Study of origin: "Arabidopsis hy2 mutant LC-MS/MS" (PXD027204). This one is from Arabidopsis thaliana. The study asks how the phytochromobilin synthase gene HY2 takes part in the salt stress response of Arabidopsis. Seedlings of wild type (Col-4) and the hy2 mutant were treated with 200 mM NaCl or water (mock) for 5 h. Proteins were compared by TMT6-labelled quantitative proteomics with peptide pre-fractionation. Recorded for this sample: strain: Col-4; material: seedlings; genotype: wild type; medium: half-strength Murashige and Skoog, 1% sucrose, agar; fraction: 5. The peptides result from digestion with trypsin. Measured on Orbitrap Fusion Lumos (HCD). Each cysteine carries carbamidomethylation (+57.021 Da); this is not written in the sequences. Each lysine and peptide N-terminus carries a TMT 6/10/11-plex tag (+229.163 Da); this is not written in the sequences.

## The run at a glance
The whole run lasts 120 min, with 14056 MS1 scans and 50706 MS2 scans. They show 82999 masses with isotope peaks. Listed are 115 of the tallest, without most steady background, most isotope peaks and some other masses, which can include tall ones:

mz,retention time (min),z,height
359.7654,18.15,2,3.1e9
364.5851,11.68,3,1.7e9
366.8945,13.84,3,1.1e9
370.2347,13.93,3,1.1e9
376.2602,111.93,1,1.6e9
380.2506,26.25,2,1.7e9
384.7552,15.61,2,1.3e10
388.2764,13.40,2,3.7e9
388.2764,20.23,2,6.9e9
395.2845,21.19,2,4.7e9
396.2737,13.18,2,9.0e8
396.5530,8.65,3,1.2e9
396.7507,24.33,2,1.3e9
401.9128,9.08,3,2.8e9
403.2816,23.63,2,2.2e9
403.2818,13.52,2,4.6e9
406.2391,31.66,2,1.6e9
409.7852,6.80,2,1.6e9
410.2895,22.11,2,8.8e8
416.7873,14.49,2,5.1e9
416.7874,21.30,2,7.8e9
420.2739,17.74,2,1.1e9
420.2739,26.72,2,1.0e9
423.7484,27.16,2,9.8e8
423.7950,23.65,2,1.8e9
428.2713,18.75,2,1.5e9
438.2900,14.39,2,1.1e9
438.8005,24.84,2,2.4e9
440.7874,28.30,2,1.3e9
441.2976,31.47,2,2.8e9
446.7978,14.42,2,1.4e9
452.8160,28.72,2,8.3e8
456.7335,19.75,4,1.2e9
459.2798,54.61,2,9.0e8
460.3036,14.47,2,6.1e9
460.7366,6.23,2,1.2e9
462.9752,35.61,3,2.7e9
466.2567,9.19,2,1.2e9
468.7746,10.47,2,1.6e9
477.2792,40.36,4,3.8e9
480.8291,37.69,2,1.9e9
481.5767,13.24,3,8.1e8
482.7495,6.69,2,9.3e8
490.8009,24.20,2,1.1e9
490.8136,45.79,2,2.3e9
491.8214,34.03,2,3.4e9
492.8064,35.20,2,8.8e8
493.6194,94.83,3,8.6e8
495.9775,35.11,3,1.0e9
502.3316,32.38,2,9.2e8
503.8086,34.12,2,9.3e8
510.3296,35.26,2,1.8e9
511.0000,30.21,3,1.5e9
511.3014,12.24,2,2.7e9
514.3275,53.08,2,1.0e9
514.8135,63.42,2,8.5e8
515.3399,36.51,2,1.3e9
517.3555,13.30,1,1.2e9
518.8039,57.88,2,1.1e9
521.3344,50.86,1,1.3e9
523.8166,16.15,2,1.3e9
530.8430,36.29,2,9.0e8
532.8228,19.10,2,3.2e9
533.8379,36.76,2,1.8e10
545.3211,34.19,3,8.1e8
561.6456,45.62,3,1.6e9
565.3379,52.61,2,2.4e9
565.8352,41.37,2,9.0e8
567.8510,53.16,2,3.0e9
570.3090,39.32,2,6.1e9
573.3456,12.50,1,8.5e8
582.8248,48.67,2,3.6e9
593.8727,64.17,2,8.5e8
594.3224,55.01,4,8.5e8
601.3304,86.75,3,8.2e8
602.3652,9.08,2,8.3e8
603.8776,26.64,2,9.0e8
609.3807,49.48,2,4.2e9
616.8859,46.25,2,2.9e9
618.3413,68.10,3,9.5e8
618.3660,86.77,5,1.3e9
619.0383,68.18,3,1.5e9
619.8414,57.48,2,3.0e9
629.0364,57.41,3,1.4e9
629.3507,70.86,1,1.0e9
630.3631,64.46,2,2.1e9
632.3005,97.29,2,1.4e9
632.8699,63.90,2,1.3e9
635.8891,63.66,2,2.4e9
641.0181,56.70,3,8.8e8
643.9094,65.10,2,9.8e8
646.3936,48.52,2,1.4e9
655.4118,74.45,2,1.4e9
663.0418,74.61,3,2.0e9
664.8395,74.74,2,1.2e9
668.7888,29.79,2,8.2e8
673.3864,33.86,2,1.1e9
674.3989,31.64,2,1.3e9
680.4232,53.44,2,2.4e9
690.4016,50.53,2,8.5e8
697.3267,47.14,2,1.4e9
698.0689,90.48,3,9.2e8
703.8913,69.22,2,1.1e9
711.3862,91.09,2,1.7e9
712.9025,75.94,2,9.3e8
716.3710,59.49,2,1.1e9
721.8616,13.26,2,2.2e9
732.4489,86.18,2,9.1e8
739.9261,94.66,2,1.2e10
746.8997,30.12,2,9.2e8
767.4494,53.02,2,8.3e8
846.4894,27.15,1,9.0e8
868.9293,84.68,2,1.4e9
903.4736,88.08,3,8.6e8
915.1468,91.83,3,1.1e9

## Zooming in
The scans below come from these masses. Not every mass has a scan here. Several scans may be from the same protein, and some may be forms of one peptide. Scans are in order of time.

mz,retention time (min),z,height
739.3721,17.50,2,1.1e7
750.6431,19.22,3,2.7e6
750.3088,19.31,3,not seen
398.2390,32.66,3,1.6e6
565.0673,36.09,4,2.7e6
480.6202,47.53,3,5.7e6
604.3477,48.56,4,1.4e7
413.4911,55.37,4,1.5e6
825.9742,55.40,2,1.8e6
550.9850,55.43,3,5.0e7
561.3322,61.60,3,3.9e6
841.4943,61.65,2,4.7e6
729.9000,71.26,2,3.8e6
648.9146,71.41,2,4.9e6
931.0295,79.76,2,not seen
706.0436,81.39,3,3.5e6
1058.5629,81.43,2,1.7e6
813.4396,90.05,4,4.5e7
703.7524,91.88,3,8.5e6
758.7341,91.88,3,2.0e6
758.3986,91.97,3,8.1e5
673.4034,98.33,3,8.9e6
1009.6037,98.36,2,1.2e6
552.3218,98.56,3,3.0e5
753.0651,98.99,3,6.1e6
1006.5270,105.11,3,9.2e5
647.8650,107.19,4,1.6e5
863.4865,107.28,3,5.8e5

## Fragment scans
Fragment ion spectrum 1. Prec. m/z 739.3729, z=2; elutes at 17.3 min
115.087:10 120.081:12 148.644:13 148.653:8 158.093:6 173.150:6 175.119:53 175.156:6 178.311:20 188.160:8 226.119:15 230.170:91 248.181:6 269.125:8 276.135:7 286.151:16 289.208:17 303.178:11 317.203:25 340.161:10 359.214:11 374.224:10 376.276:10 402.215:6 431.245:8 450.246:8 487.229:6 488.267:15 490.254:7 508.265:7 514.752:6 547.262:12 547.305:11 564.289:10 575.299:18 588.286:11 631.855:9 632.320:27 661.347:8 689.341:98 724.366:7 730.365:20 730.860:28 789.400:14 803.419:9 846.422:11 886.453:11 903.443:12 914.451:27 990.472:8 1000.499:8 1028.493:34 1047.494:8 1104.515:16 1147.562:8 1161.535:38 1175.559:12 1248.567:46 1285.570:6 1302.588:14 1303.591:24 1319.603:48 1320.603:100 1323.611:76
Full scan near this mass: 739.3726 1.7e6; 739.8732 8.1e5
Assigned peaks:
  175.119 y1
  303.178 y2
  450.246 y3
  564.289 y4
  789.400 y6
  846.422 y7
  903.443 y8
  990.472 y9
  1047.494 y10
  1104.515 y11
  1161.535 y12
  317.203 b1
  374.224 b2
  431.245 b3
  488.267 b4
  575.299 b5
  632.320 b6
  689.341 b7
  914.451 b9
  1028.493 b10
  1175.559 b11
  158.093 y1-NH3
  286.151 y2-NH3
  547.262 y4-NH3
  487.229 y9-NH3²⁺
  289.208 a1
  547.305 a5
  661.347 a7
  886.453 a9
  1000.499 a10
  1147.562 a11
  730.365 p-H2O²⁺
  730.860 p-NH3²⁺
  226.119 int PQ
  276.135 int FQ
  340.161 int PQN
  120.081 immonium F
  230.170 whole tag
Suggested sequence: SGGGSGGPQNFQR
Estimated confidence: very strong, 99%
Protein: Multiple organellar RNA editing factor 1, mitochondrial (MORF1, O49429)

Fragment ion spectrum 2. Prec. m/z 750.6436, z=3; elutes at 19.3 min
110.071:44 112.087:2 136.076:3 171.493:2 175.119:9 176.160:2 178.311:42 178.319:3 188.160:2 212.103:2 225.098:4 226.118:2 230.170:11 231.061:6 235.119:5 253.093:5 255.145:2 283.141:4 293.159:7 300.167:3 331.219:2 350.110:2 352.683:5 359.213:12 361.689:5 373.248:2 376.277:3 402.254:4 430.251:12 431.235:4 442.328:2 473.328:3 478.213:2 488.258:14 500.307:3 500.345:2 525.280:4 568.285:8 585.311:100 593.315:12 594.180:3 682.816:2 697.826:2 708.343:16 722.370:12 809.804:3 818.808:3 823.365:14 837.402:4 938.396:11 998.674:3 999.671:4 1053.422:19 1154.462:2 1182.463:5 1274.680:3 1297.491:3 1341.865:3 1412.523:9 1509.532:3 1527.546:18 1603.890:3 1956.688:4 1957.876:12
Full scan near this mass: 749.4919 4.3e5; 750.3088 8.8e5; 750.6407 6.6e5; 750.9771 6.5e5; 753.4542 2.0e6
Assigned peaks:
  175.119 y1
  431.235 y4
  488.258 y5
  585.311 y6
  293.159 y6²⁺
  722.370 y7
  361.689 y7²⁺
  837.402 y8
  359.213 b1
  430.251 b2
  593.315 b3
  708.343 b4
  823.365 b5
  938.396 b6
  1053.422 b7
  1182.463 b8
  1297.491 b9
  1412.523 b10
  1527.546 b11
  568.285 y6-NH3
  1509.532 b11-H2O
  331.219 a1
  402.254 a2
  212.103 int PGG
  225.098 int DH-CO
  231.061 int DD
  235.119 int HP
  253.093 int DH
  283.141 int PGGA
  110.071 immonium H
  112.087 immonium R-NH3
  136.076 immonium Y
  230.170 whole tag
Suggested sequence: EAYDDDDEDDDHPGGAQR via the M+1 peak
Estimated confidence: very strong, 99%
Protein: Chaperone protein dnaJ 3 (ATJ3, Q94AW8)

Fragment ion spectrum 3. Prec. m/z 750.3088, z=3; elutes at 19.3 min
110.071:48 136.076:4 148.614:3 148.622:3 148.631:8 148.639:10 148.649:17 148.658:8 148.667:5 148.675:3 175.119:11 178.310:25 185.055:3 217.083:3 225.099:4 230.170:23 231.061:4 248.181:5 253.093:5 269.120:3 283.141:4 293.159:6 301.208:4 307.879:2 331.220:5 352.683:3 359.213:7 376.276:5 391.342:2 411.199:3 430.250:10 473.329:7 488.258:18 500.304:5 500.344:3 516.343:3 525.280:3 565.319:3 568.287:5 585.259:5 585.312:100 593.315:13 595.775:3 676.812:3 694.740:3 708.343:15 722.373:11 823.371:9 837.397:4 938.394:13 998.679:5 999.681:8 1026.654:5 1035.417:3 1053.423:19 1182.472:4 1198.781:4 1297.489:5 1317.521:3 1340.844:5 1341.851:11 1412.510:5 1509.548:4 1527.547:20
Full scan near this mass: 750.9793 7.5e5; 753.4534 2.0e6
Assigned peaks:
  175.119 y1
  488.258 y5
  585.312 y6
  293.159 y6²⁺
  722.373 y7
  837.397 y8
  359.213 b1
  430.250 b2
  593.315 b3
  708.343 b4
  823.371 b5
  938.394 b6
  1053.423 b7
  1182.472 b8
  1297.489 b9
  1412.510 b10
  1527.547 b11
  568.287 y6-NH3
  1035.417 b7-H2O
  1509.548 b11-H2O
  331.220 a1
  565.319 a3
  225.099 int DH-CO
  231.061 int DD
  253.093 int DH
  283.141 int PGGA
  411.199 int PGGAQ
  110.071 immonium H
  136.076 immonium Y
  230.170 whole tag
Suggested sequence: EAYDDDDEDDDHPGGAQR
Estimated confidence: very strong, 99%
Protein: Chaperone protein dnaJ 3 (ATJ3, Q94AW8)

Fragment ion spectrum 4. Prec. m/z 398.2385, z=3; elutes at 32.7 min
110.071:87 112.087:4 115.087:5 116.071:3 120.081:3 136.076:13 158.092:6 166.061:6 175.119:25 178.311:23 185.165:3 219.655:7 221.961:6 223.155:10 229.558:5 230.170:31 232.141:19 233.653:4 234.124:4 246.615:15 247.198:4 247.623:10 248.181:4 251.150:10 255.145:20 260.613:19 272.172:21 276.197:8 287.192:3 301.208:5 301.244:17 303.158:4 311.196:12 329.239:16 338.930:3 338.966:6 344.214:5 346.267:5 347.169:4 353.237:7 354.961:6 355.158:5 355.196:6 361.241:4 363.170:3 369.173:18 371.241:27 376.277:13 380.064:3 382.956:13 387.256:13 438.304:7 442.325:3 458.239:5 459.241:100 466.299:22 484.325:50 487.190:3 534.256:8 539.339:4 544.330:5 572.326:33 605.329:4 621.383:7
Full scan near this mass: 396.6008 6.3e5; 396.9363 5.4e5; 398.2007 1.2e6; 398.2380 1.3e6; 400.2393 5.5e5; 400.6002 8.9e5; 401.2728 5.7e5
Assigned peaks:
  175.119 y1
  272.172 y2
  371.241 y3
  484.325 y4
  621.383 y5
  311.196 y5²⁺
  287.192 b1
  344.214 b2
  459.241 b3
  572.326 b4
  355.196 b5²⁺
  158.092 y1-NH3
  255.145 y2-NH3
  544.330 a4
  223.155 int LH-CO
  251.150 int LH
  110.071 immonium H
  112.087 immonium R-NH3
  230.170 whole tag
Suggested sequence: GGDLHIVPR
Estimated confidence: very strong, 99%
Protein: Protein ecdysoneless homolog (At5g65490, Q9LSM5)

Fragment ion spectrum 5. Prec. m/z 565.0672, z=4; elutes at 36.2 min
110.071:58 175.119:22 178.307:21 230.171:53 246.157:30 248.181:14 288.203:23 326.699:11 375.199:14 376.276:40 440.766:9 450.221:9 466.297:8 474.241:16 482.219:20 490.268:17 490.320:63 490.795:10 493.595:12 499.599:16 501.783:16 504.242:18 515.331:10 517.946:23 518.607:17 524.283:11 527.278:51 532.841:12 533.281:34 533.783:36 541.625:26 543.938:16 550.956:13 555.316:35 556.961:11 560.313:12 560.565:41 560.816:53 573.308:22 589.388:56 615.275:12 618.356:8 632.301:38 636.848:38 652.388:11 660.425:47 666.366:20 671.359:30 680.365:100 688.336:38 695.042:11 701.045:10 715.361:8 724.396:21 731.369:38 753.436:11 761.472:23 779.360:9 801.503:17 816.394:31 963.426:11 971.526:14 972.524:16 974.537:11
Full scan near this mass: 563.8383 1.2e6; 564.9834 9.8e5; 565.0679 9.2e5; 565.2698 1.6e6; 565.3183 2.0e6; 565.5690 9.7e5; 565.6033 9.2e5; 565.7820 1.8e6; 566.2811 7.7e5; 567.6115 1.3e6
Assigned peaks:
  376.276 y1
  490.320 y2
  589.388 y3
  660.425 y4
  761.472 y5
  490.795 b4²⁺
  555.316 b5²⁺
  636.848 b6²⁺
  680.365 b7²⁺
  499.599 b8³⁺
  533.281 b9³⁺
  556.961 b10³⁺
  440.766 y6-H2O²⁺
  671.359 b7-H2O²⁺
  560.565 p-H2O⁴⁺
  560.816 p-NH3⁴⁺
  110.071 immonium H
  230.171 whole tag
Suggested sequence: YKTEEYSHTAVNK
Estimated confidence: very strong, 99%
Protein: Alkaline/neutral invertase CINV2 (CINV2, Q67XD9) (or a close relative)
Probably co-isolated: DEVDQM[Oxidation]VQEAER (3+), giving y1 175.119, y3 375.199, b2 474.241, y4 504.242, b3 573.308, y5 632.301, b4 688.336, y6 731.369, b5 816.394, b6 963.426

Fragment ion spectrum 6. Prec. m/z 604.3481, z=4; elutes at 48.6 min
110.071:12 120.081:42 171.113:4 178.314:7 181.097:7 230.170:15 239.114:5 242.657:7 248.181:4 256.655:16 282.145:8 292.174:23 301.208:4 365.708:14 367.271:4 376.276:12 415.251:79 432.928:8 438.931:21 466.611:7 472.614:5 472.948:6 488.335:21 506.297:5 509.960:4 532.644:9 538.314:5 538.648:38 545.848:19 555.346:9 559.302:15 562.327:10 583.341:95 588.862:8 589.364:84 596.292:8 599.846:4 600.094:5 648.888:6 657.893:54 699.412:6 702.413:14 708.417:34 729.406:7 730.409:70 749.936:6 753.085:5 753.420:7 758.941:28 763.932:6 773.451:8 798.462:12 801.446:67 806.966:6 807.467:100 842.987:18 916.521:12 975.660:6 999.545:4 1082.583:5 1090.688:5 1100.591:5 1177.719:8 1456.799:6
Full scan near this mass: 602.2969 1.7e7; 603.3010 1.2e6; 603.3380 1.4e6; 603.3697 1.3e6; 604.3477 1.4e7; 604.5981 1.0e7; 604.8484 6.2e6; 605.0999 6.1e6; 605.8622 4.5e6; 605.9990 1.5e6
Assigned peaks:
  376.276 y1
  367.271 y2²⁺
  975.660 y4
  488.335 y4²⁺
  1090.688 y5
  545.848 y5²⁺
  1177.719 y6
  589.364 y6²⁺
  657.893 y7²⁺
  438.931 y7³⁺
  708.417 y8²⁺
  472.614 y8³⁺
  758.941 y9²⁺
  506.297 y9³⁺
  807.467 y10²⁺
  538.648 y10³⁺
  842.987 y11²⁺
  562.327 y11³⁺
  916.521 y12²⁺
  301.208 b1
  415.251 b2
  583.341 b4
  730.409 b5
  801.446 b6
  999.545 b8
  1100.591 b9
  648.888 y7-H2O²⁺
  699.412 y8-H2O²⁺
  749.936 y9-H2O²⁺
  798.462 y10-H2O²⁺
  1082.583 b9-H2O
  555.346 a4
  702.413 a5
  773.451 a6
  599.846 p-H2O⁴⁺
  600.094 p-NH3⁴⁺
  239.114 int TH
  110.071 immonium H
  120.081 immonium F
  230.170 whole tag
  472.948 y8³⁺ M+1
Suggested sequence: ANPAFAPTTHSDELKK
Estimated confidence: very strong, 99%
Protein: M phase phosphoprotein 10 (MPP10, Q9FJY5)

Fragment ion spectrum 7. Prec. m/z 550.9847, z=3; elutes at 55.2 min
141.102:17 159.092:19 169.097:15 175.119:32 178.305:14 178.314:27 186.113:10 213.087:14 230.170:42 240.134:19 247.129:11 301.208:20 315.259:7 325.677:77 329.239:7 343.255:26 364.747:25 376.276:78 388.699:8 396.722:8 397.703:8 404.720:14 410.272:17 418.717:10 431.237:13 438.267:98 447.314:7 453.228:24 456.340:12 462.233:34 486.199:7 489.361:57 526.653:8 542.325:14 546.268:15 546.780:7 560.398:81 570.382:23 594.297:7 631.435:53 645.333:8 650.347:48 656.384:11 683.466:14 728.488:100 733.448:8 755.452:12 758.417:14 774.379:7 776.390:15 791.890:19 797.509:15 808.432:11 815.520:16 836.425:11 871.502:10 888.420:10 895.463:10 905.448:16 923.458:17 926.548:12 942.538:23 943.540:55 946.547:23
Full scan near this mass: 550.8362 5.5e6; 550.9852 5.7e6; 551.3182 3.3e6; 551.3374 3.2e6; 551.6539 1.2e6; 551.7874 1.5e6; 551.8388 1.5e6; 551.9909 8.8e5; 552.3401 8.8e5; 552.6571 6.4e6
Assigned peaks:
  376.276 y1
  489.361 y2
  560.398 y3
  631.435 y4
  728.488 y5
  364.747 y5²⁺
  815.520 y6
  301.208 b1
  438.267 b2
  650.347 b4
  325.677 b4²⁺
  836.425 b5
  418.717 b5²⁺
  923.458 b6
  462.233 b6²⁺
  797.509 y6-H2O
  905.448 b6-H2O
  453.228 b6-H2O²⁺
  410.272 a2
  808.432 a5
  895.463 a6
  141.102 int PA-CO
  169.097 int PA
  213.087 int PD
  240.134 int PAA
  486.199 int PDWS
  159.092 immonium W
  230.170 whole tag
Suggested sequence: AHPDWSPAAIK
Estimated confidence: very strong, 99%
Protein: Subtilisin-like protease SBT1.4 (SBT1.4, Q9LVJ1)

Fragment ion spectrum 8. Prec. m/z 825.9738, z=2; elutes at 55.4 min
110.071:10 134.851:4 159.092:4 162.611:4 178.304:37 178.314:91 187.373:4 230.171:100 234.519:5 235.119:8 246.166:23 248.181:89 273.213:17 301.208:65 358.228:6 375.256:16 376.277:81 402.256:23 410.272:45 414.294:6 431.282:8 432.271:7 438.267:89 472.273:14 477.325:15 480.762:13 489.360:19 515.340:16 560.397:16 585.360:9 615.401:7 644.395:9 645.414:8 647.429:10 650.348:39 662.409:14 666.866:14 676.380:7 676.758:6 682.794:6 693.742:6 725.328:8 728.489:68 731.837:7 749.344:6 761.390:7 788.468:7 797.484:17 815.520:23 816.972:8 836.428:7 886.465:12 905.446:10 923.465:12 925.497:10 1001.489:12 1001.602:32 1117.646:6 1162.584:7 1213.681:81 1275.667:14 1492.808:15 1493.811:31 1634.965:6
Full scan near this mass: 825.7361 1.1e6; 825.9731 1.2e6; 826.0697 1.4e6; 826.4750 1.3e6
The same neutral mass as scan 7, in a different charge state and at about the same time. The peaks in common include scan 7's b4, b5, b6, y1, y2, y3, y5 and y6.
Assigned peaks:
  376.277 y1
  489.360 y2
  560.397 y3
  728.489 y5
  815.520 y6
  1001.602 y7
  1213.681 y9
  301.208 b1
  438.267 b2
  650.348 b4
  836.428 b5
  923.465 b6
  1162.584 b9
  1275.667 b10
  666.866 y10-H2O²⁺
  905.446 b6-H2O
  273.213 a1
  410.272 a2
  816.972 p-H2O²⁺
  235.119 int HP
  110.071 immonium H
  159.092 immonium W
  230.171 whole tag
Suggested sequence: AHPDWSPAAIK
Estimated confidence: very strong, 99%
Protein: Subtilisin-like protease SBT1.4 (SBT1.4, Q9LVJ1)

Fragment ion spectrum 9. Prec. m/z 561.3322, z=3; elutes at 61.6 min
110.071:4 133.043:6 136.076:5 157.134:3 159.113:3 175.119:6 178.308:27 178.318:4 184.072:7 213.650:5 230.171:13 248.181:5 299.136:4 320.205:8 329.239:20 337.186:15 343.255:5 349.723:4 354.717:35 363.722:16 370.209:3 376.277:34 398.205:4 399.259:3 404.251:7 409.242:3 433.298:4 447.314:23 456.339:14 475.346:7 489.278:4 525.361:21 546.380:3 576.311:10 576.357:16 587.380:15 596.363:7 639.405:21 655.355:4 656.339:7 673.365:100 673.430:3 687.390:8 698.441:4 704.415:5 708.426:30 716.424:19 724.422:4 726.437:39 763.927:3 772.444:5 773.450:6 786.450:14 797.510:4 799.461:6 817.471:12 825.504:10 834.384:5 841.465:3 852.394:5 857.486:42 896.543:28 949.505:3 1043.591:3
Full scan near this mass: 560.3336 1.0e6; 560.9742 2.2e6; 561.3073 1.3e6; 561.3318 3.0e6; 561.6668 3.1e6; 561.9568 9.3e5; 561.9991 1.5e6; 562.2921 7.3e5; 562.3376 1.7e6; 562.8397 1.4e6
Assigned peaks:
  175.119 y1
  489.278 y4
  576.311 y5
  673.365 y6
  337.186 y6²⁺
  786.450 y7
  857.486 y8
  1043.591 y10
  329.239 b1
  525.361 b3
  639.405 b4
  726.437 b5
  825.504 b6
  896.543 b7
  655.355 y6-H2O
  656.339 y6-NH3
  708.426 b5-H2O
  698.441 a5
  797.510 a6
  299.136 int PSN
  398.205 int PVNS
  230.171 whole tag
Suggested sequence: VPVNSVAIPSNVTR
Estimated confidence: very strong, 99%
Protein: Ribosome biogenesis protein WDR12 homolog (WDR12, Q9LF27)
Probably co-isolated: LLMETCQEAK (3+), giving y1 376.277, y2 447.314, b2 456.339, y3 576.357, b3 587.380, y4 704.415, b4 716.424, b5 817.471

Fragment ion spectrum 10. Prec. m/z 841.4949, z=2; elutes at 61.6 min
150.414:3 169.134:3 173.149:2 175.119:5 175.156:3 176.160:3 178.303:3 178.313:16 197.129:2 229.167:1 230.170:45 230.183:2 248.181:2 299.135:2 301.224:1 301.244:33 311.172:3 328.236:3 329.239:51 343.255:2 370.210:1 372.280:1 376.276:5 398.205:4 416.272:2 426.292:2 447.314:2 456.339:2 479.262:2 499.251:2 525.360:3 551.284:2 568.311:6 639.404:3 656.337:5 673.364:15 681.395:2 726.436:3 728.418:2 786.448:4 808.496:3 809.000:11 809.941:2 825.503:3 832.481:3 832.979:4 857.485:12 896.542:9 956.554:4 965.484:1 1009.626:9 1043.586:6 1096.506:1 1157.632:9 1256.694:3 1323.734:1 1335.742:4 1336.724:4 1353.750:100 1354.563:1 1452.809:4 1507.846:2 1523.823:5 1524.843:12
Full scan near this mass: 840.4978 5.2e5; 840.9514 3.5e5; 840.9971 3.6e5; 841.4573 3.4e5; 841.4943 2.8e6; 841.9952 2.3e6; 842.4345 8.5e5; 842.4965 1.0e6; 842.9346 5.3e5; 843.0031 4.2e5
The same neutral mass as scan 9, in a different charge state and at about the same time. Shared peaks include scan 9's b5, b6, b7, y1, y6, y7, y8 and y10.
Assigned peaks:
  175.119 y1
  673.364 y6
  786.448 y7
  857.485 y8
  956.554 y9
  1043.586 y10
  1157.632 y11
  1256.694 y12
  1353.750 y13
  329.239 b1
  426.292 b2
  525.360 b3
  639.404 b4
  726.436 b5
  825.503 b6
  896.542 b7
  1009.626 b8
  656.337 y6-NH3
  1335.742 y13-H2O
  1336.724 y13-NH3
  301.244 a1
  832.979 p-NH3²⁺
  169.134 int PV-CO
  197.129 int PV
  299.135 int PSN
  311.172 int PVN
  398.205 int PVNS
  499.251 int PSNVT
  568.311 int PVNSVA
  230.170 whole tag
Suggested sequence: VPVNSVAIPSNVTR
Estimated confidence: very strong, 99%
Protein: Ribosome biogenesis protein WDR12 homolog (WDR12, Q9LF27)

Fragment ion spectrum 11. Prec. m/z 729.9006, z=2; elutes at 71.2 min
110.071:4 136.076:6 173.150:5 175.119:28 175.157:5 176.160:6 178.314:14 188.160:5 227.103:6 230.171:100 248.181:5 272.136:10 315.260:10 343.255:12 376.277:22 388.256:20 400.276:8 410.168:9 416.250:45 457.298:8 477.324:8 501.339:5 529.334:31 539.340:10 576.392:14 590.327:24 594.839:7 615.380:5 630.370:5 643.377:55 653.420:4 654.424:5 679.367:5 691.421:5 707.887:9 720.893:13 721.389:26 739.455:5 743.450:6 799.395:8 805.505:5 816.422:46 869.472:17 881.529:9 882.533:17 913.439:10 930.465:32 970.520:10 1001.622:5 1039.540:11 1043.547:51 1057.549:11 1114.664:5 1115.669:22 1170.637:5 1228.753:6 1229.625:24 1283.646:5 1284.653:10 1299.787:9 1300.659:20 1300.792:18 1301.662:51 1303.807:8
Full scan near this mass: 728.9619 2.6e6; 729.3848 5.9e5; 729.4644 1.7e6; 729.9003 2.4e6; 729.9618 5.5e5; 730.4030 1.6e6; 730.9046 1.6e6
Assigned peaks:
  175.119 y1
  590.327 y5
  816.422 y7
  930.465 y8
  1043.547 y9
  416.250 b1
  529.334 b2
  643.377 b3
  869.472 b5
  970.520 b6
  1057.549 b7
  1170.637 b8
  272.136 y2-NH3
  799.395 y7-NH3
  913.439 y8-NH3
  1039.540 b7-H2O
  388.256 a1
  501.339 a2
  615.380 a3
  720.893 p-H2O²⁺
  721.389 p-NH3²⁺
  227.103 int PE
  230.171 whole tag
Suggested sequence: WLNPETSLNR
Estimated confidence: very strong, 99%
Protein: Protein ecdysoneless homolog (At5g65490, Q9LSM5)
Probably co-isolated: IGGPVLDVTK (2+), giving y1 376.277, b2 400.276, b3 457.298, y2 477.324, y3 576.392, b5 653.420, y4 691.421, b7 881.529, y9 1114.664

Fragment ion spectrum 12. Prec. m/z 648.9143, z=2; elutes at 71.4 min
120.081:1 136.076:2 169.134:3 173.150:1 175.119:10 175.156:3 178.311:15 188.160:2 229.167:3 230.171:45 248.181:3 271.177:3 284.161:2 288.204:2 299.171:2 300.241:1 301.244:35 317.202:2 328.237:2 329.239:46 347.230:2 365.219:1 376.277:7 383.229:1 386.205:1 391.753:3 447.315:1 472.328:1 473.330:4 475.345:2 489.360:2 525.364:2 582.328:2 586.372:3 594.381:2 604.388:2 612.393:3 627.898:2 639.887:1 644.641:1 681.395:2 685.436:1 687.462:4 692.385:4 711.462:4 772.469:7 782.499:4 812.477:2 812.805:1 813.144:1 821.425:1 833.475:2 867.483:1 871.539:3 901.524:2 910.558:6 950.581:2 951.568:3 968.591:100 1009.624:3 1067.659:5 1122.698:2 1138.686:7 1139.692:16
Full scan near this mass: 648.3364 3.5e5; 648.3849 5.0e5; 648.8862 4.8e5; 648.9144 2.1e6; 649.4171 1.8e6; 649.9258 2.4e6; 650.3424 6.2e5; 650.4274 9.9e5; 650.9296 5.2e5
Assigned peaks:
  175.119 y1
  288.204 y2
  586.372 y5
  685.436 y6
  772.469 y7
  871.539 y8
  968.591 y9
  329.239 b1
  525.364 b3
  612.393 b4
  711.462 b5
  782.499 b6
  910.558 b7
  1009.624 b8
  271.177 y2-NH3
  950.581 y9-H2O
  951.568 y9-NH3
  594.381 b4-H2O
  301.244 a1
  284.161 int PVS
  299.171 int VAQ
  383.229 int PVSV
  386.205 int SVAQ
  582.328 int PVSVAQ
  230.171 whole tag
Suggested sequence: VPVSVAQVIR
Estimated confidence: very strong, 99%
Protein: Protein ecdysoneless homolog (At5g65490, Q9LSM5)

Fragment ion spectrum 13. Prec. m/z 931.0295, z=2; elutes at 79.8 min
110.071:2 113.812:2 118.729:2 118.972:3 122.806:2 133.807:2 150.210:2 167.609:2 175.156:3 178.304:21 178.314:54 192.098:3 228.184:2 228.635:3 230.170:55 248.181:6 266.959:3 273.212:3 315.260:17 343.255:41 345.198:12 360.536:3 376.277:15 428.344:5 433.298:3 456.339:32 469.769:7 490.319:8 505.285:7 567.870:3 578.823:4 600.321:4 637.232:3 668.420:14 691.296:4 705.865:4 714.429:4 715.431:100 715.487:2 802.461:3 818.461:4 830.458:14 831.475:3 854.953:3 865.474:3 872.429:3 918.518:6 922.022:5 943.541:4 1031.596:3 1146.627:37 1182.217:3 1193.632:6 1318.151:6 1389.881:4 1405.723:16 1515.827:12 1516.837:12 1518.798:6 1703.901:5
Assigned peaks:
  376.277 y1
  490.319 y2
  715.431 y4
  830.458 y5
  943.541 y6
  1193.632 y8
  1405.723 y10
  1518.798 y11
  343.255 b1
  456.339 b2
  668.420 b4
  918.518 b6
  1031.596 b7
  1146.627 b8
  315.260 a1
  428.344 a2
  922.022 p-H2O²⁺
  691.296 int PDSYID
  230.170 whole tag
Suggested sequence: ILPDSYIDPQNK
Estimated confidence: very strong, 99%
Protein: Multiple organellar RNA editing factor 1, mitochondrial (MORF1, O49429)

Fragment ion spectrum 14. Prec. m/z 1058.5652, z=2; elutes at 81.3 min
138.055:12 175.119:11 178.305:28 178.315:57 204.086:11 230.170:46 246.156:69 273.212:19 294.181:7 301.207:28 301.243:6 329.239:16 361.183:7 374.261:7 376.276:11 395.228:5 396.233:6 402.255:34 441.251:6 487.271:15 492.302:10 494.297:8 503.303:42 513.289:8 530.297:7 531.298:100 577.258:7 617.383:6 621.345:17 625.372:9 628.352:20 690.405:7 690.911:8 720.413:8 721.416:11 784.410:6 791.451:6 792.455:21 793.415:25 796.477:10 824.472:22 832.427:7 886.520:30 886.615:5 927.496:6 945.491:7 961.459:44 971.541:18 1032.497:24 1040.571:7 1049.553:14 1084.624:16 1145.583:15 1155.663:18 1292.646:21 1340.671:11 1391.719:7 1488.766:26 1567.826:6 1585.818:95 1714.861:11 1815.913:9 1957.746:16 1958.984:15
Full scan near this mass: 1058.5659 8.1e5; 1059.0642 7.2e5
Assigned peaks:
  175.119 y1
  246.156 y2
  361.183 y3
  577.258 y5
  961.459 y9
  1032.497 y10
  1145.583 y11
  1292.646 y12
  1391.719 y13
  1488.766 y14
  1585.818 y15
  793.415 y15²⁺
  1714.861 y16
  1815.913 y17
  301.207 b1
  402.255 b2
  531.298 b3
  628.352 b4
  824.472 b6
  971.541 b7
  1084.624 b8
  1155.663 b9
  784.410 y15-H2O²⁺
  513.289 b3-H2O
  273.212 a1
  374.261 a2
  503.303 a3
  796.477 a6
  1049.553 p-H2O²⁺
  294.181 int PPV
  441.251 int PPVF
  625.372 int PPVFLA
  230.170 whole tag
Suggested sequence: ATEPPVFLAPSSISEDAR
Estimated confidence: very strong, 99%
Protein: M phase phosphoprotein 10 (MPP10, Q9FJY5)

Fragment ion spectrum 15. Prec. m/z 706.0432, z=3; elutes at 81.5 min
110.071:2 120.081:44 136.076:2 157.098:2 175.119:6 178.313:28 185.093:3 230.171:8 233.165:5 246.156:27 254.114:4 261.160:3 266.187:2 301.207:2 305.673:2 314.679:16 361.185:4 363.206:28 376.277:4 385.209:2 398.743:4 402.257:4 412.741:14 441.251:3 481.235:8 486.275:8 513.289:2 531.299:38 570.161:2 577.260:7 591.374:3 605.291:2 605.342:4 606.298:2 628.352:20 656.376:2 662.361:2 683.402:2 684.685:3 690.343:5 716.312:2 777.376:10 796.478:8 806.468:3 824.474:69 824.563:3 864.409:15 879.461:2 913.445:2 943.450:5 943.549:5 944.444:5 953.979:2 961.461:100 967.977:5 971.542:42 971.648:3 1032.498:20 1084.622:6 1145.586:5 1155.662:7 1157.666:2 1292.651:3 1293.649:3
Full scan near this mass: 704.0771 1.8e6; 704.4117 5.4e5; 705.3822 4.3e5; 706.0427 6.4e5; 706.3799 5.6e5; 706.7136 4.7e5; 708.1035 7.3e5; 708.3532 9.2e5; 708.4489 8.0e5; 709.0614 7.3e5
Same neutral mass as scan 14, in a different charge state and at about the same time. Recurring here: scan 14's y1, y2, y3, y5, y9, y10, y11 and y12.
Assigned peaks:
  175.119 y1
  246.156 y2
  361.185 y3
  577.260 y5
  690.343 y6
  777.376 y7
  864.409 y8
  961.461 y9
  481.235 y9²⁺
  1032.498 y10
  1145.586 y11
  1292.651 y12
  301.207 b1
  402.257 b2
  531.299 b3
  628.352 b4
  824.474 b6
  971.542 b7
  1084.622 b8
  1155.662 b9
  943.450 y9-H2O
  513.289 b3-H2O
  806.468 b6-H2O
  796.478 a6
  943.549 a7
  157.098 int PS-CO
  185.093 int PS
  233.165 int FL-CO
  261.160 int FL
  385.209 int PSSI
  441.251 int PPVF
  120.081 immonium F
  230.171 whole tag
  1293.649 y12 M+1
Suggested sequence: ATEPPVFLAPSSISEDAR
Estimated confidence: very strong, 99%
Protein: M phase phosphoprotein 10 (MPP10, Q9FJY5)

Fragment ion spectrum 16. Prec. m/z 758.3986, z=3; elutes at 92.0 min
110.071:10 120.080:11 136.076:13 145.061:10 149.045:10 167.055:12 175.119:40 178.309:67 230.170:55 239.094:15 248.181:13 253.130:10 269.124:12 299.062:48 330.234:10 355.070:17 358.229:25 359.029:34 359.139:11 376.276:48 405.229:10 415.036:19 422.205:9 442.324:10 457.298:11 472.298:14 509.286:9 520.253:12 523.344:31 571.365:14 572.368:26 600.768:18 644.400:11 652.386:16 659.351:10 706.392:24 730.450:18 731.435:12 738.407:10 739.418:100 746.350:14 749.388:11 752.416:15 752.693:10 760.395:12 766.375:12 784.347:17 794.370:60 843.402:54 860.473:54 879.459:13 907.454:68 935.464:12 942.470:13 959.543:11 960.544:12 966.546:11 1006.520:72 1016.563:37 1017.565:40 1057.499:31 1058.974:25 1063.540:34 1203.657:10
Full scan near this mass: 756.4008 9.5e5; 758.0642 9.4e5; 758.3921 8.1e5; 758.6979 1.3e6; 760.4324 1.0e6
Assigned peaks:
  376.276 y1
  523.344 y2
  652.386 y3
  739.418 y4
  966.546 y6
  358.229 b1
  794.370 b4
  907.454 b5
  1006.520 b6
  1063.540 b7
  1203.657 y9-CH4SO
  330.234 a1
  766.375 a4
  879.459 a5
  359.139 int PM[Oxidation]N
  120.080 immonium F
  230.170 whole tag
Suggested sequence: QFCELVGPM[Oxidation]NISEFK
Estimated confidence: very strong, 99%
Protein: Threonine dehydratase biosynthetic, chloroplastic (OMR1, Q9ZSS6)

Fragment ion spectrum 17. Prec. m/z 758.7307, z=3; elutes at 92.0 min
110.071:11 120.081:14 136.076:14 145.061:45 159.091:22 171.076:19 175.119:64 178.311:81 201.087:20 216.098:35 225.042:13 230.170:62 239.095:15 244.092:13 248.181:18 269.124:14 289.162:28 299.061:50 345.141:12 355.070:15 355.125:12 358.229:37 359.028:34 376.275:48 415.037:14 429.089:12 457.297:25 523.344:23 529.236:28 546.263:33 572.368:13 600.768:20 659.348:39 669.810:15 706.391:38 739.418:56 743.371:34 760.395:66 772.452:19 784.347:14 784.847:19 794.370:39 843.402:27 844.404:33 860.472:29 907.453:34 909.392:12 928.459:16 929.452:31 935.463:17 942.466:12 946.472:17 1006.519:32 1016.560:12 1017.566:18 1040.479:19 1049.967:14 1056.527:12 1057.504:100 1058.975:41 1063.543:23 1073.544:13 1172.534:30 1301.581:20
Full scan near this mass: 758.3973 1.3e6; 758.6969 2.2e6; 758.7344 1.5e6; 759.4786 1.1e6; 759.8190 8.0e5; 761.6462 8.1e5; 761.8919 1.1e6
Assigned peaks:
  376.275 y1
  523.344 y2
  739.418 y4
  358.229 b1
  794.370 b4
  907.453 b5
  1006.519 b6
  1063.543 b7
  120.081 immonium F
  230.170 whole tag
Suggested sequence: QFCELVGPM[Oxidation]NISEFK via the M+1 peak
Estimated confidence: strong, 95%
Protein: Threonine dehydratase biosynthetic, chloroplastic (OMR1, Q9ZSS6)

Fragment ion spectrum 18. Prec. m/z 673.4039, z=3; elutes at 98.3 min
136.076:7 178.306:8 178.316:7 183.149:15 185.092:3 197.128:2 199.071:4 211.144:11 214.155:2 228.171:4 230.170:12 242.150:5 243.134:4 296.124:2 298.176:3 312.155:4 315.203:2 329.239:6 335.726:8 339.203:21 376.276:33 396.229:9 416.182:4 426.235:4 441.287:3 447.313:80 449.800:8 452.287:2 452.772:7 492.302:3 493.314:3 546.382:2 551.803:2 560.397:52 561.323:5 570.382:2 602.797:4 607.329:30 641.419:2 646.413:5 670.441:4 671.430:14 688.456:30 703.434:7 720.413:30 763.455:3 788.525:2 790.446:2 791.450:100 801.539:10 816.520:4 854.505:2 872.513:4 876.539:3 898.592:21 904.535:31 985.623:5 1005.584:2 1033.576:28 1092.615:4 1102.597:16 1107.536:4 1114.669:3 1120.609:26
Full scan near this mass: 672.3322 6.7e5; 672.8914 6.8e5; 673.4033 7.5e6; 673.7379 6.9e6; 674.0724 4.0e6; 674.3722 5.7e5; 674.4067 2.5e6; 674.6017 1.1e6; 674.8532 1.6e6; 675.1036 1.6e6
Assigned peaks:
  376.276 y1
  447.313 y2
  560.397 y3
  688.456 y4
  801.539 y5
  898.592 y6
  449.800 y6²⁺
  985.623 y7
  493.314 y7²⁺
  1114.669 y8
  329.239 b1
  492.302 b2
  607.329 b3
  720.413 b4
  791.450 b5
  904.535 b6
  1033.576 b7
  1120.609 b8
  670.441 y4-H2O
  671.430 y4-NH3
  441.287 y6-NH3²⁺
  1102.597 b8-H2O
  763.455 a5
  876.539 a6
  1005.584 a7
  1092.615 a8
  183.149 int PL-CO
  185.092 int SP
  211.144 int PL
  214.155 int LQ-CO
  242.150 int LQ
  243.134 int IE
  298.176 int SPL
  339.203 int PLQ
  426.235 int SPLQ
  452.287 int PLQL
  136.076 immonium Y
  230.170 whole tag
Suggested sequence: VYDIAIESPLQLAK
Estimated confidence: very strong, 99%
Protein: Threonine dehydratase biosynthetic, chloroplastic (OMR1, Q9ZSS6)

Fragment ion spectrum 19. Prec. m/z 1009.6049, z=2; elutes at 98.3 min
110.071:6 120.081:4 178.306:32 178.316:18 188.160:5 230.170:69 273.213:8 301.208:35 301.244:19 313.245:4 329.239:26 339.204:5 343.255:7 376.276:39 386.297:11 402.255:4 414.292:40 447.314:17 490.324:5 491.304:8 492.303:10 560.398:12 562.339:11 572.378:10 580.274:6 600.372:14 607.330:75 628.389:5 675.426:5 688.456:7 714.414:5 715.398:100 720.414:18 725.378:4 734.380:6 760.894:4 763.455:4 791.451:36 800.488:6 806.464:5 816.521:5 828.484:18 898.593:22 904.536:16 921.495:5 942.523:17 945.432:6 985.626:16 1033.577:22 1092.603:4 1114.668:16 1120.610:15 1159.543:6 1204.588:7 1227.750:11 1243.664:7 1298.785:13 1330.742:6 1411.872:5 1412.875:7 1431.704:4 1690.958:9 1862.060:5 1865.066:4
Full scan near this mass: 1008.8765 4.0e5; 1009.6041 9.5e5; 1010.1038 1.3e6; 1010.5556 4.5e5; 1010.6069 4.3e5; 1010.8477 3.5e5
Same neutral mass as scan 18, at another charge and at about the same time. The peaks in common include scan 18's b8, y1, y2, y3, y4, y6, y7 and y8.
Assigned peaks:
  376.276 y1
  447.314 y2
  560.398 y3
  688.456 y4
  898.593 y6
  985.626 y7
  1114.668 y8
  1227.750 y9
  1298.785 y10
  1411.872 y11
  329.239 b1
  492.303 b2
  607.330 b3
  720.414 b4
  791.451 b5
  904.536 b6
  1033.577 b7
  1120.610 b8
  1330.742 b10
  301.244 a1
  763.455 a5
  339.204 int PLQ
  230.170 whole tag
  1412.875 y11 M+1
Suggested sequence: VYDIAIESPLQLAK
Estimated confidence: very strong, 99%
Protein: Threonine dehydratase biosynthetic, chloroplastic (OMR1, Q9ZSS6)
Probably co-isolated: IFVGGLPPTLTDEEFR (2+), giving b2 490.324, y4 580.274, b6 816.521, y10 1204.588, y13 1431.704

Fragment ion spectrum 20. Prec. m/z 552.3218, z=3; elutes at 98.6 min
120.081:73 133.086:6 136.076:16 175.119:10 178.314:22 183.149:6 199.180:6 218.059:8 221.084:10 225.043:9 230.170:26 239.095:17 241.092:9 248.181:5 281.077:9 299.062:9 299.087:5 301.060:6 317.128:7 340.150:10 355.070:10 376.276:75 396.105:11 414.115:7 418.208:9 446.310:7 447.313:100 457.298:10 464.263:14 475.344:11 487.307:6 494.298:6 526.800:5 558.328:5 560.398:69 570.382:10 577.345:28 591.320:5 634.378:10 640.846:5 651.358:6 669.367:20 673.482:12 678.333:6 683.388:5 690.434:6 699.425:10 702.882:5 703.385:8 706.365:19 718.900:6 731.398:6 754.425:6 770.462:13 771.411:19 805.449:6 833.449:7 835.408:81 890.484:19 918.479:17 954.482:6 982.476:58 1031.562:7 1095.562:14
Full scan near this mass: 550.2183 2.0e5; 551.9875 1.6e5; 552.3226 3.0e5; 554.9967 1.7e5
Assigned peaks:
  376.276 y1
  447.313 y2
  560.398 y3
  673.482 y4
  706.365 b4
  835.408 b5
  982.476 b6
  1095.562 b7
  771.411 b5-CH4SO
  918.479 b6-CH4SO
  1031.562 b7-CH4SO
  954.482 a6
  120.081 immonium F
  230.170 whole tag
Suggested sequence: M[Oxidation]SLEEFLLAK
Estimated confidence: very strong, 99%
Protein: Ribosome biogenesis protein WDR12 homolog (WDR12, Q9LF27)

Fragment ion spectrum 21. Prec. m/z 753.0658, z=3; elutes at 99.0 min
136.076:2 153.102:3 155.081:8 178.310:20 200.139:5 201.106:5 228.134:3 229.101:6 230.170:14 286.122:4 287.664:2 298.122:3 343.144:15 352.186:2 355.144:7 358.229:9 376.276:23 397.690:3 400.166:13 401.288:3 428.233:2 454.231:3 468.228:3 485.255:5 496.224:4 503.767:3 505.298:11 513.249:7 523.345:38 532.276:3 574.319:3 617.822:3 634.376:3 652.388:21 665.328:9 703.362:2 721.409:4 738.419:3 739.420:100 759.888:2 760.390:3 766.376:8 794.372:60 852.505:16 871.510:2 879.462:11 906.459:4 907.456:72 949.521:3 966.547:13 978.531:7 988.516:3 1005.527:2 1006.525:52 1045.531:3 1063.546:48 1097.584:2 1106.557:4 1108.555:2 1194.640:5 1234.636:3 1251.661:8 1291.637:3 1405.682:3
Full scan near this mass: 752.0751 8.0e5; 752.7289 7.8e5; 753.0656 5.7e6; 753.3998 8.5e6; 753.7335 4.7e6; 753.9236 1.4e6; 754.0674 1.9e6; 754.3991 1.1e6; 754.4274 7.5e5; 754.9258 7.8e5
Against scan 16, this peptide measures about 16.00 Da lighter. The peaks in common include that scan's b5, b6, b7, y1, y2, y3, y4 and y6.
Assigned peaks:
  376.276 y1
  523.345 y2
  652.388 y3
  739.420 y4
  852.505 y5
  966.547 y6
  1097.584 y7
  1194.640 y8
  1251.661 y9
  358.229 b1
  505.298 b2
  665.328 b3
  794.372 b4
  907.456 b5
  1006.525 b6
  1063.546 b7
  1291.637 b9
  1405.682 b10
  634.376 y3-H2O
  721.409 y4-H2O
  949.521 y6-NH3
  1234.636 y9-NH3
  617.822 y9-NH3²⁺
  988.516 b6-H2O
  1045.531 b7-H2O
  766.376 a4
  879.462 a5
  978.531 a6
  155.081 int GP
  200.139 int NI-CO
  201.106 int PM-CO
  228.134 int NI
  229.101 int PM
  286.122 int GPM
  343.144 int PMN
  400.166 int GPMN
  230.170 whole tag
Suggested sequence: QFCELVGPMNISEFK
Estimated confidence: very strong, 99%
Protein: Threonine dehydratase biosynthetic, chloroplastic (OMR1, Q9ZSS6)

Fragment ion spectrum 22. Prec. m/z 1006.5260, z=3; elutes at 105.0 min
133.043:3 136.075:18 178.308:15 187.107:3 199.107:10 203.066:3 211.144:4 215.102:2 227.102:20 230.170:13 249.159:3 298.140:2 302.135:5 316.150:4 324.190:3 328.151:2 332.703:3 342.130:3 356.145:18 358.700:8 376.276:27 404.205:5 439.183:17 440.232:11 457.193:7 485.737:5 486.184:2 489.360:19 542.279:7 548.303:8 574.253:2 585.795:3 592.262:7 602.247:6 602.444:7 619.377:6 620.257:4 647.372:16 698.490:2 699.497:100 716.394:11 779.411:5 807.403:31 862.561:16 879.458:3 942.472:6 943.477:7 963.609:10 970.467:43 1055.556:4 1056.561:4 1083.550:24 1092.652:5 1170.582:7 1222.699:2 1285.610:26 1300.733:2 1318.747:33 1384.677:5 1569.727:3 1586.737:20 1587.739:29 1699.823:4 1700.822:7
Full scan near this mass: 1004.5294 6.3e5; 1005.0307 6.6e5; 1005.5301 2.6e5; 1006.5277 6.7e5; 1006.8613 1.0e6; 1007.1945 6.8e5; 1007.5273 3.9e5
Assigned peaks:
  376.276 y1
  489.360 y2
  602.444 y3
  699.497 y4
  862.561 y5
  963.609 y6
  1092.652 y7
  1318.747 y9
  548.303 b3
  647.372 b4
  807.403 b5
  970.467 b6
  1083.550 b7
  1170.582 b8
  1285.610 b9
  1384.677 b10
  1586.737 b12
  1699.823 b13
  1300.733 y9-H2O
  619.377 a4
  779.411 a5
  942.472 a6
  1055.556 a7
  187.107 int VS
  199.107 int PE-CO
  203.066 int SD
  211.144 int IP
  215.102 int DV
  227.102 int PE
  298.140 int ISD-H2O
  302.135 int SDV
  316.150 int ISD
  356.145 int PEE
  457.193 int PEET
  620.257 int PEETY
  133.043 immonium C(cam)
  136.075 immonium Y
  230.170 whole tag
  943.477 a6 M+1
  1056.561 a7 M+1
  1587.739 b12 M+1
  1700.822 b13 M+1
Suggested sequence: FGNVCYISDVSDIPEETYPLLK
Estimated confidence: very strong, 99%
Protein: Metallo-beta-lactamase domain-containing protein (AN1_LOCUS12735, A0A654F6W7)

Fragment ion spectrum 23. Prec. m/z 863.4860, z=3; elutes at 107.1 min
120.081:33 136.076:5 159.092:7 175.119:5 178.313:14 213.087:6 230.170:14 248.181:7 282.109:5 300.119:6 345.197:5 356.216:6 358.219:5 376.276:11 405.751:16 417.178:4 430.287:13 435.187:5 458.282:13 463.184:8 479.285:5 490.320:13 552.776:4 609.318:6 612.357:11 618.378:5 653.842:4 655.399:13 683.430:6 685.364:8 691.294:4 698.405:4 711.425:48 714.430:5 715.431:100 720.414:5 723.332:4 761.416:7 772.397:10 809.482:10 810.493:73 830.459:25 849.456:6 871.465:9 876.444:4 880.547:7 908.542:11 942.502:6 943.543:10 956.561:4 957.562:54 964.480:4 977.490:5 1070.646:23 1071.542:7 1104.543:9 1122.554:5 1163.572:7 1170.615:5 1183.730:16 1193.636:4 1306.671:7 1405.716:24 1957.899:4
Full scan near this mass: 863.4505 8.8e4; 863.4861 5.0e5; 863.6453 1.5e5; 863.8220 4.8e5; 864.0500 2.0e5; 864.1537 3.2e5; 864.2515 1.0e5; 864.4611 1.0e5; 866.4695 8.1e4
Relative to scan 13, the neutral mass is about 727.39 Da heavier. The peaks in common include scan 13's y1, y2, y4, y5, y6, y8 and y10. Moved by the same mass: that scan's b1 to 1070.646 (b8 here), b2 to 1183.730 (b9 here).
Assigned peaks:
  376.276 y1
  490.320 y2
  618.378 y3
  715.431 y4
  358.219 y4²⁺
  830.459 y5
  943.543 y6
  1193.636 y8
  1405.716 y10
  345.197 b1
  458.282 b2
  612.357 b4
  711.425 b5
  810.493 b6
  957.562 b7
  1070.646 b8
  1183.730 b9
  698.405 y4-NH3
  430.287 a2
  683.430 a5
  213.087 int PD
  282.109 int PDS-H2O
  300.119 int PDS
  463.184 int PDSY
  691.294 int PDSYID
  120.081 immonium F
  136.076 immonium Y
  230.170 whole tag
Suggested sequence: DLPGVVFILPDSYIDPQNK
Estimated confidence: very strong, 99%
Protein: Multiple organellar RNA editing factor 1, mitochondrial (MORF1, O49429)

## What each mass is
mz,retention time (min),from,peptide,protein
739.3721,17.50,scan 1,SGGGSGGPQNFQR,MORF1
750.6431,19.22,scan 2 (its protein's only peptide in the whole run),EAYDDDDEDDDHPGGAQR via the M+1 peak,ATJ3 (rests on one peptide)
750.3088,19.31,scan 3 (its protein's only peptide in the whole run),EAYDDDDEDDDHPGGAQR,ATJ3 (rests on one peptide)
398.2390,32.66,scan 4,GGDLHIVPR,At5g65490
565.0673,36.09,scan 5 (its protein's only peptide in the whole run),YKTEEYSHTAVNK,CINV2 (or a close relative) (rests on one peptide)
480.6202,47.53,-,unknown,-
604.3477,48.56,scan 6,ANPAFAPTTHSDELKK,MPP10
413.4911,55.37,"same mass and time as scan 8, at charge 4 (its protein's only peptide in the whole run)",AHPDWSPAAIK,SBT1.4 (rests on one peptide)
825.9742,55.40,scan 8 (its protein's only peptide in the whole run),AHPDWSPAAIK,SBT1.4 (rests on one peptide)
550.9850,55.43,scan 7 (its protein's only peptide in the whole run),AHPDWSPAAIK,SBT1.4 (rests on one peptide)
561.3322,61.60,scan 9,VPVNSVAIPSNVTR,WDR12
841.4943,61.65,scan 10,VPVNSVAIPSNVTR,WDR12
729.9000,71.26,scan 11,WLNPETSLNR,At5g65490
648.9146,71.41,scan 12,VPVSVAQVIR,At5g65490
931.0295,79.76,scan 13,ILPDSYIDPQNK,MORF1
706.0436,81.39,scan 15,ATEPPVFLAPSSISEDAR,MPP10
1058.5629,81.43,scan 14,ATEPPVFLAPSSISEDAR,MPP10
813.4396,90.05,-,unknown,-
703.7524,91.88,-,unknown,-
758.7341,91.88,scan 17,QFCELVGPM[Oxidation]NISEFK via the M+1 peak,OMR1
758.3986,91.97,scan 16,QFCELVGPM[Oxidation]NISEFK,OMR1
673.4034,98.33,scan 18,VYDIAIESPLQLAK,OMR1
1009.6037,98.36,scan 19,VYDIAIESPLQLAK,OMR1
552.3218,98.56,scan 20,M[Oxidation]SLEEFLLAK,WDR12
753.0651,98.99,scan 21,QFCELVGPMNISEFK,OMR1
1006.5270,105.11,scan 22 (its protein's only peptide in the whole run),FGNVCYISDVSDIPEETYPLLK,Metallo-beta-lactamase domain-containing protein (A0A654F6W7) (rests on one peptide)
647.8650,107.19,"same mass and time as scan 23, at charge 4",DLPGVVFILPDSYIDPQNK,MORF1
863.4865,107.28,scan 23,DLPGVVFILPDSYIDPQNK,MORF1

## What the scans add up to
- Scans 1, 13 and 23: 3 peptides of Multiple organellar RNA editing factor 1, mitochondrial (MORF1, O49429). These scans cover residues 156-174 and 207-219 of its 419 residues.
- Scans 4, 11 and 12: 3 peptides of Protein ecdysoneless homolog (At5g65490, Q9LSM5). These scans cover residues 135-144, 149-157 and 211-220 of its 643 residues.
- Scans 6, 14 and 15: 2 peptides of M phase phosphoprotein 10 (MPP10, Q9FJY5). These scans cover residues 17-34 and 401-416 of its 524 residues.
- Scans 9, 10 and 20: 2 peptides of Ribosome biogenesis protein WDR12 homolog (WDR12, Q9LF27). These scans cover residues 26-39 and 73-82 of its 433 residues.
- Scans 16, 17, 18, 19 and 21: 2 peptides of Threonine dehydratase biosynthetic, chloroplastic (OMR1, Q9ZSS6). These scans cover residues 104-117 and 434-448 of its 592 residues.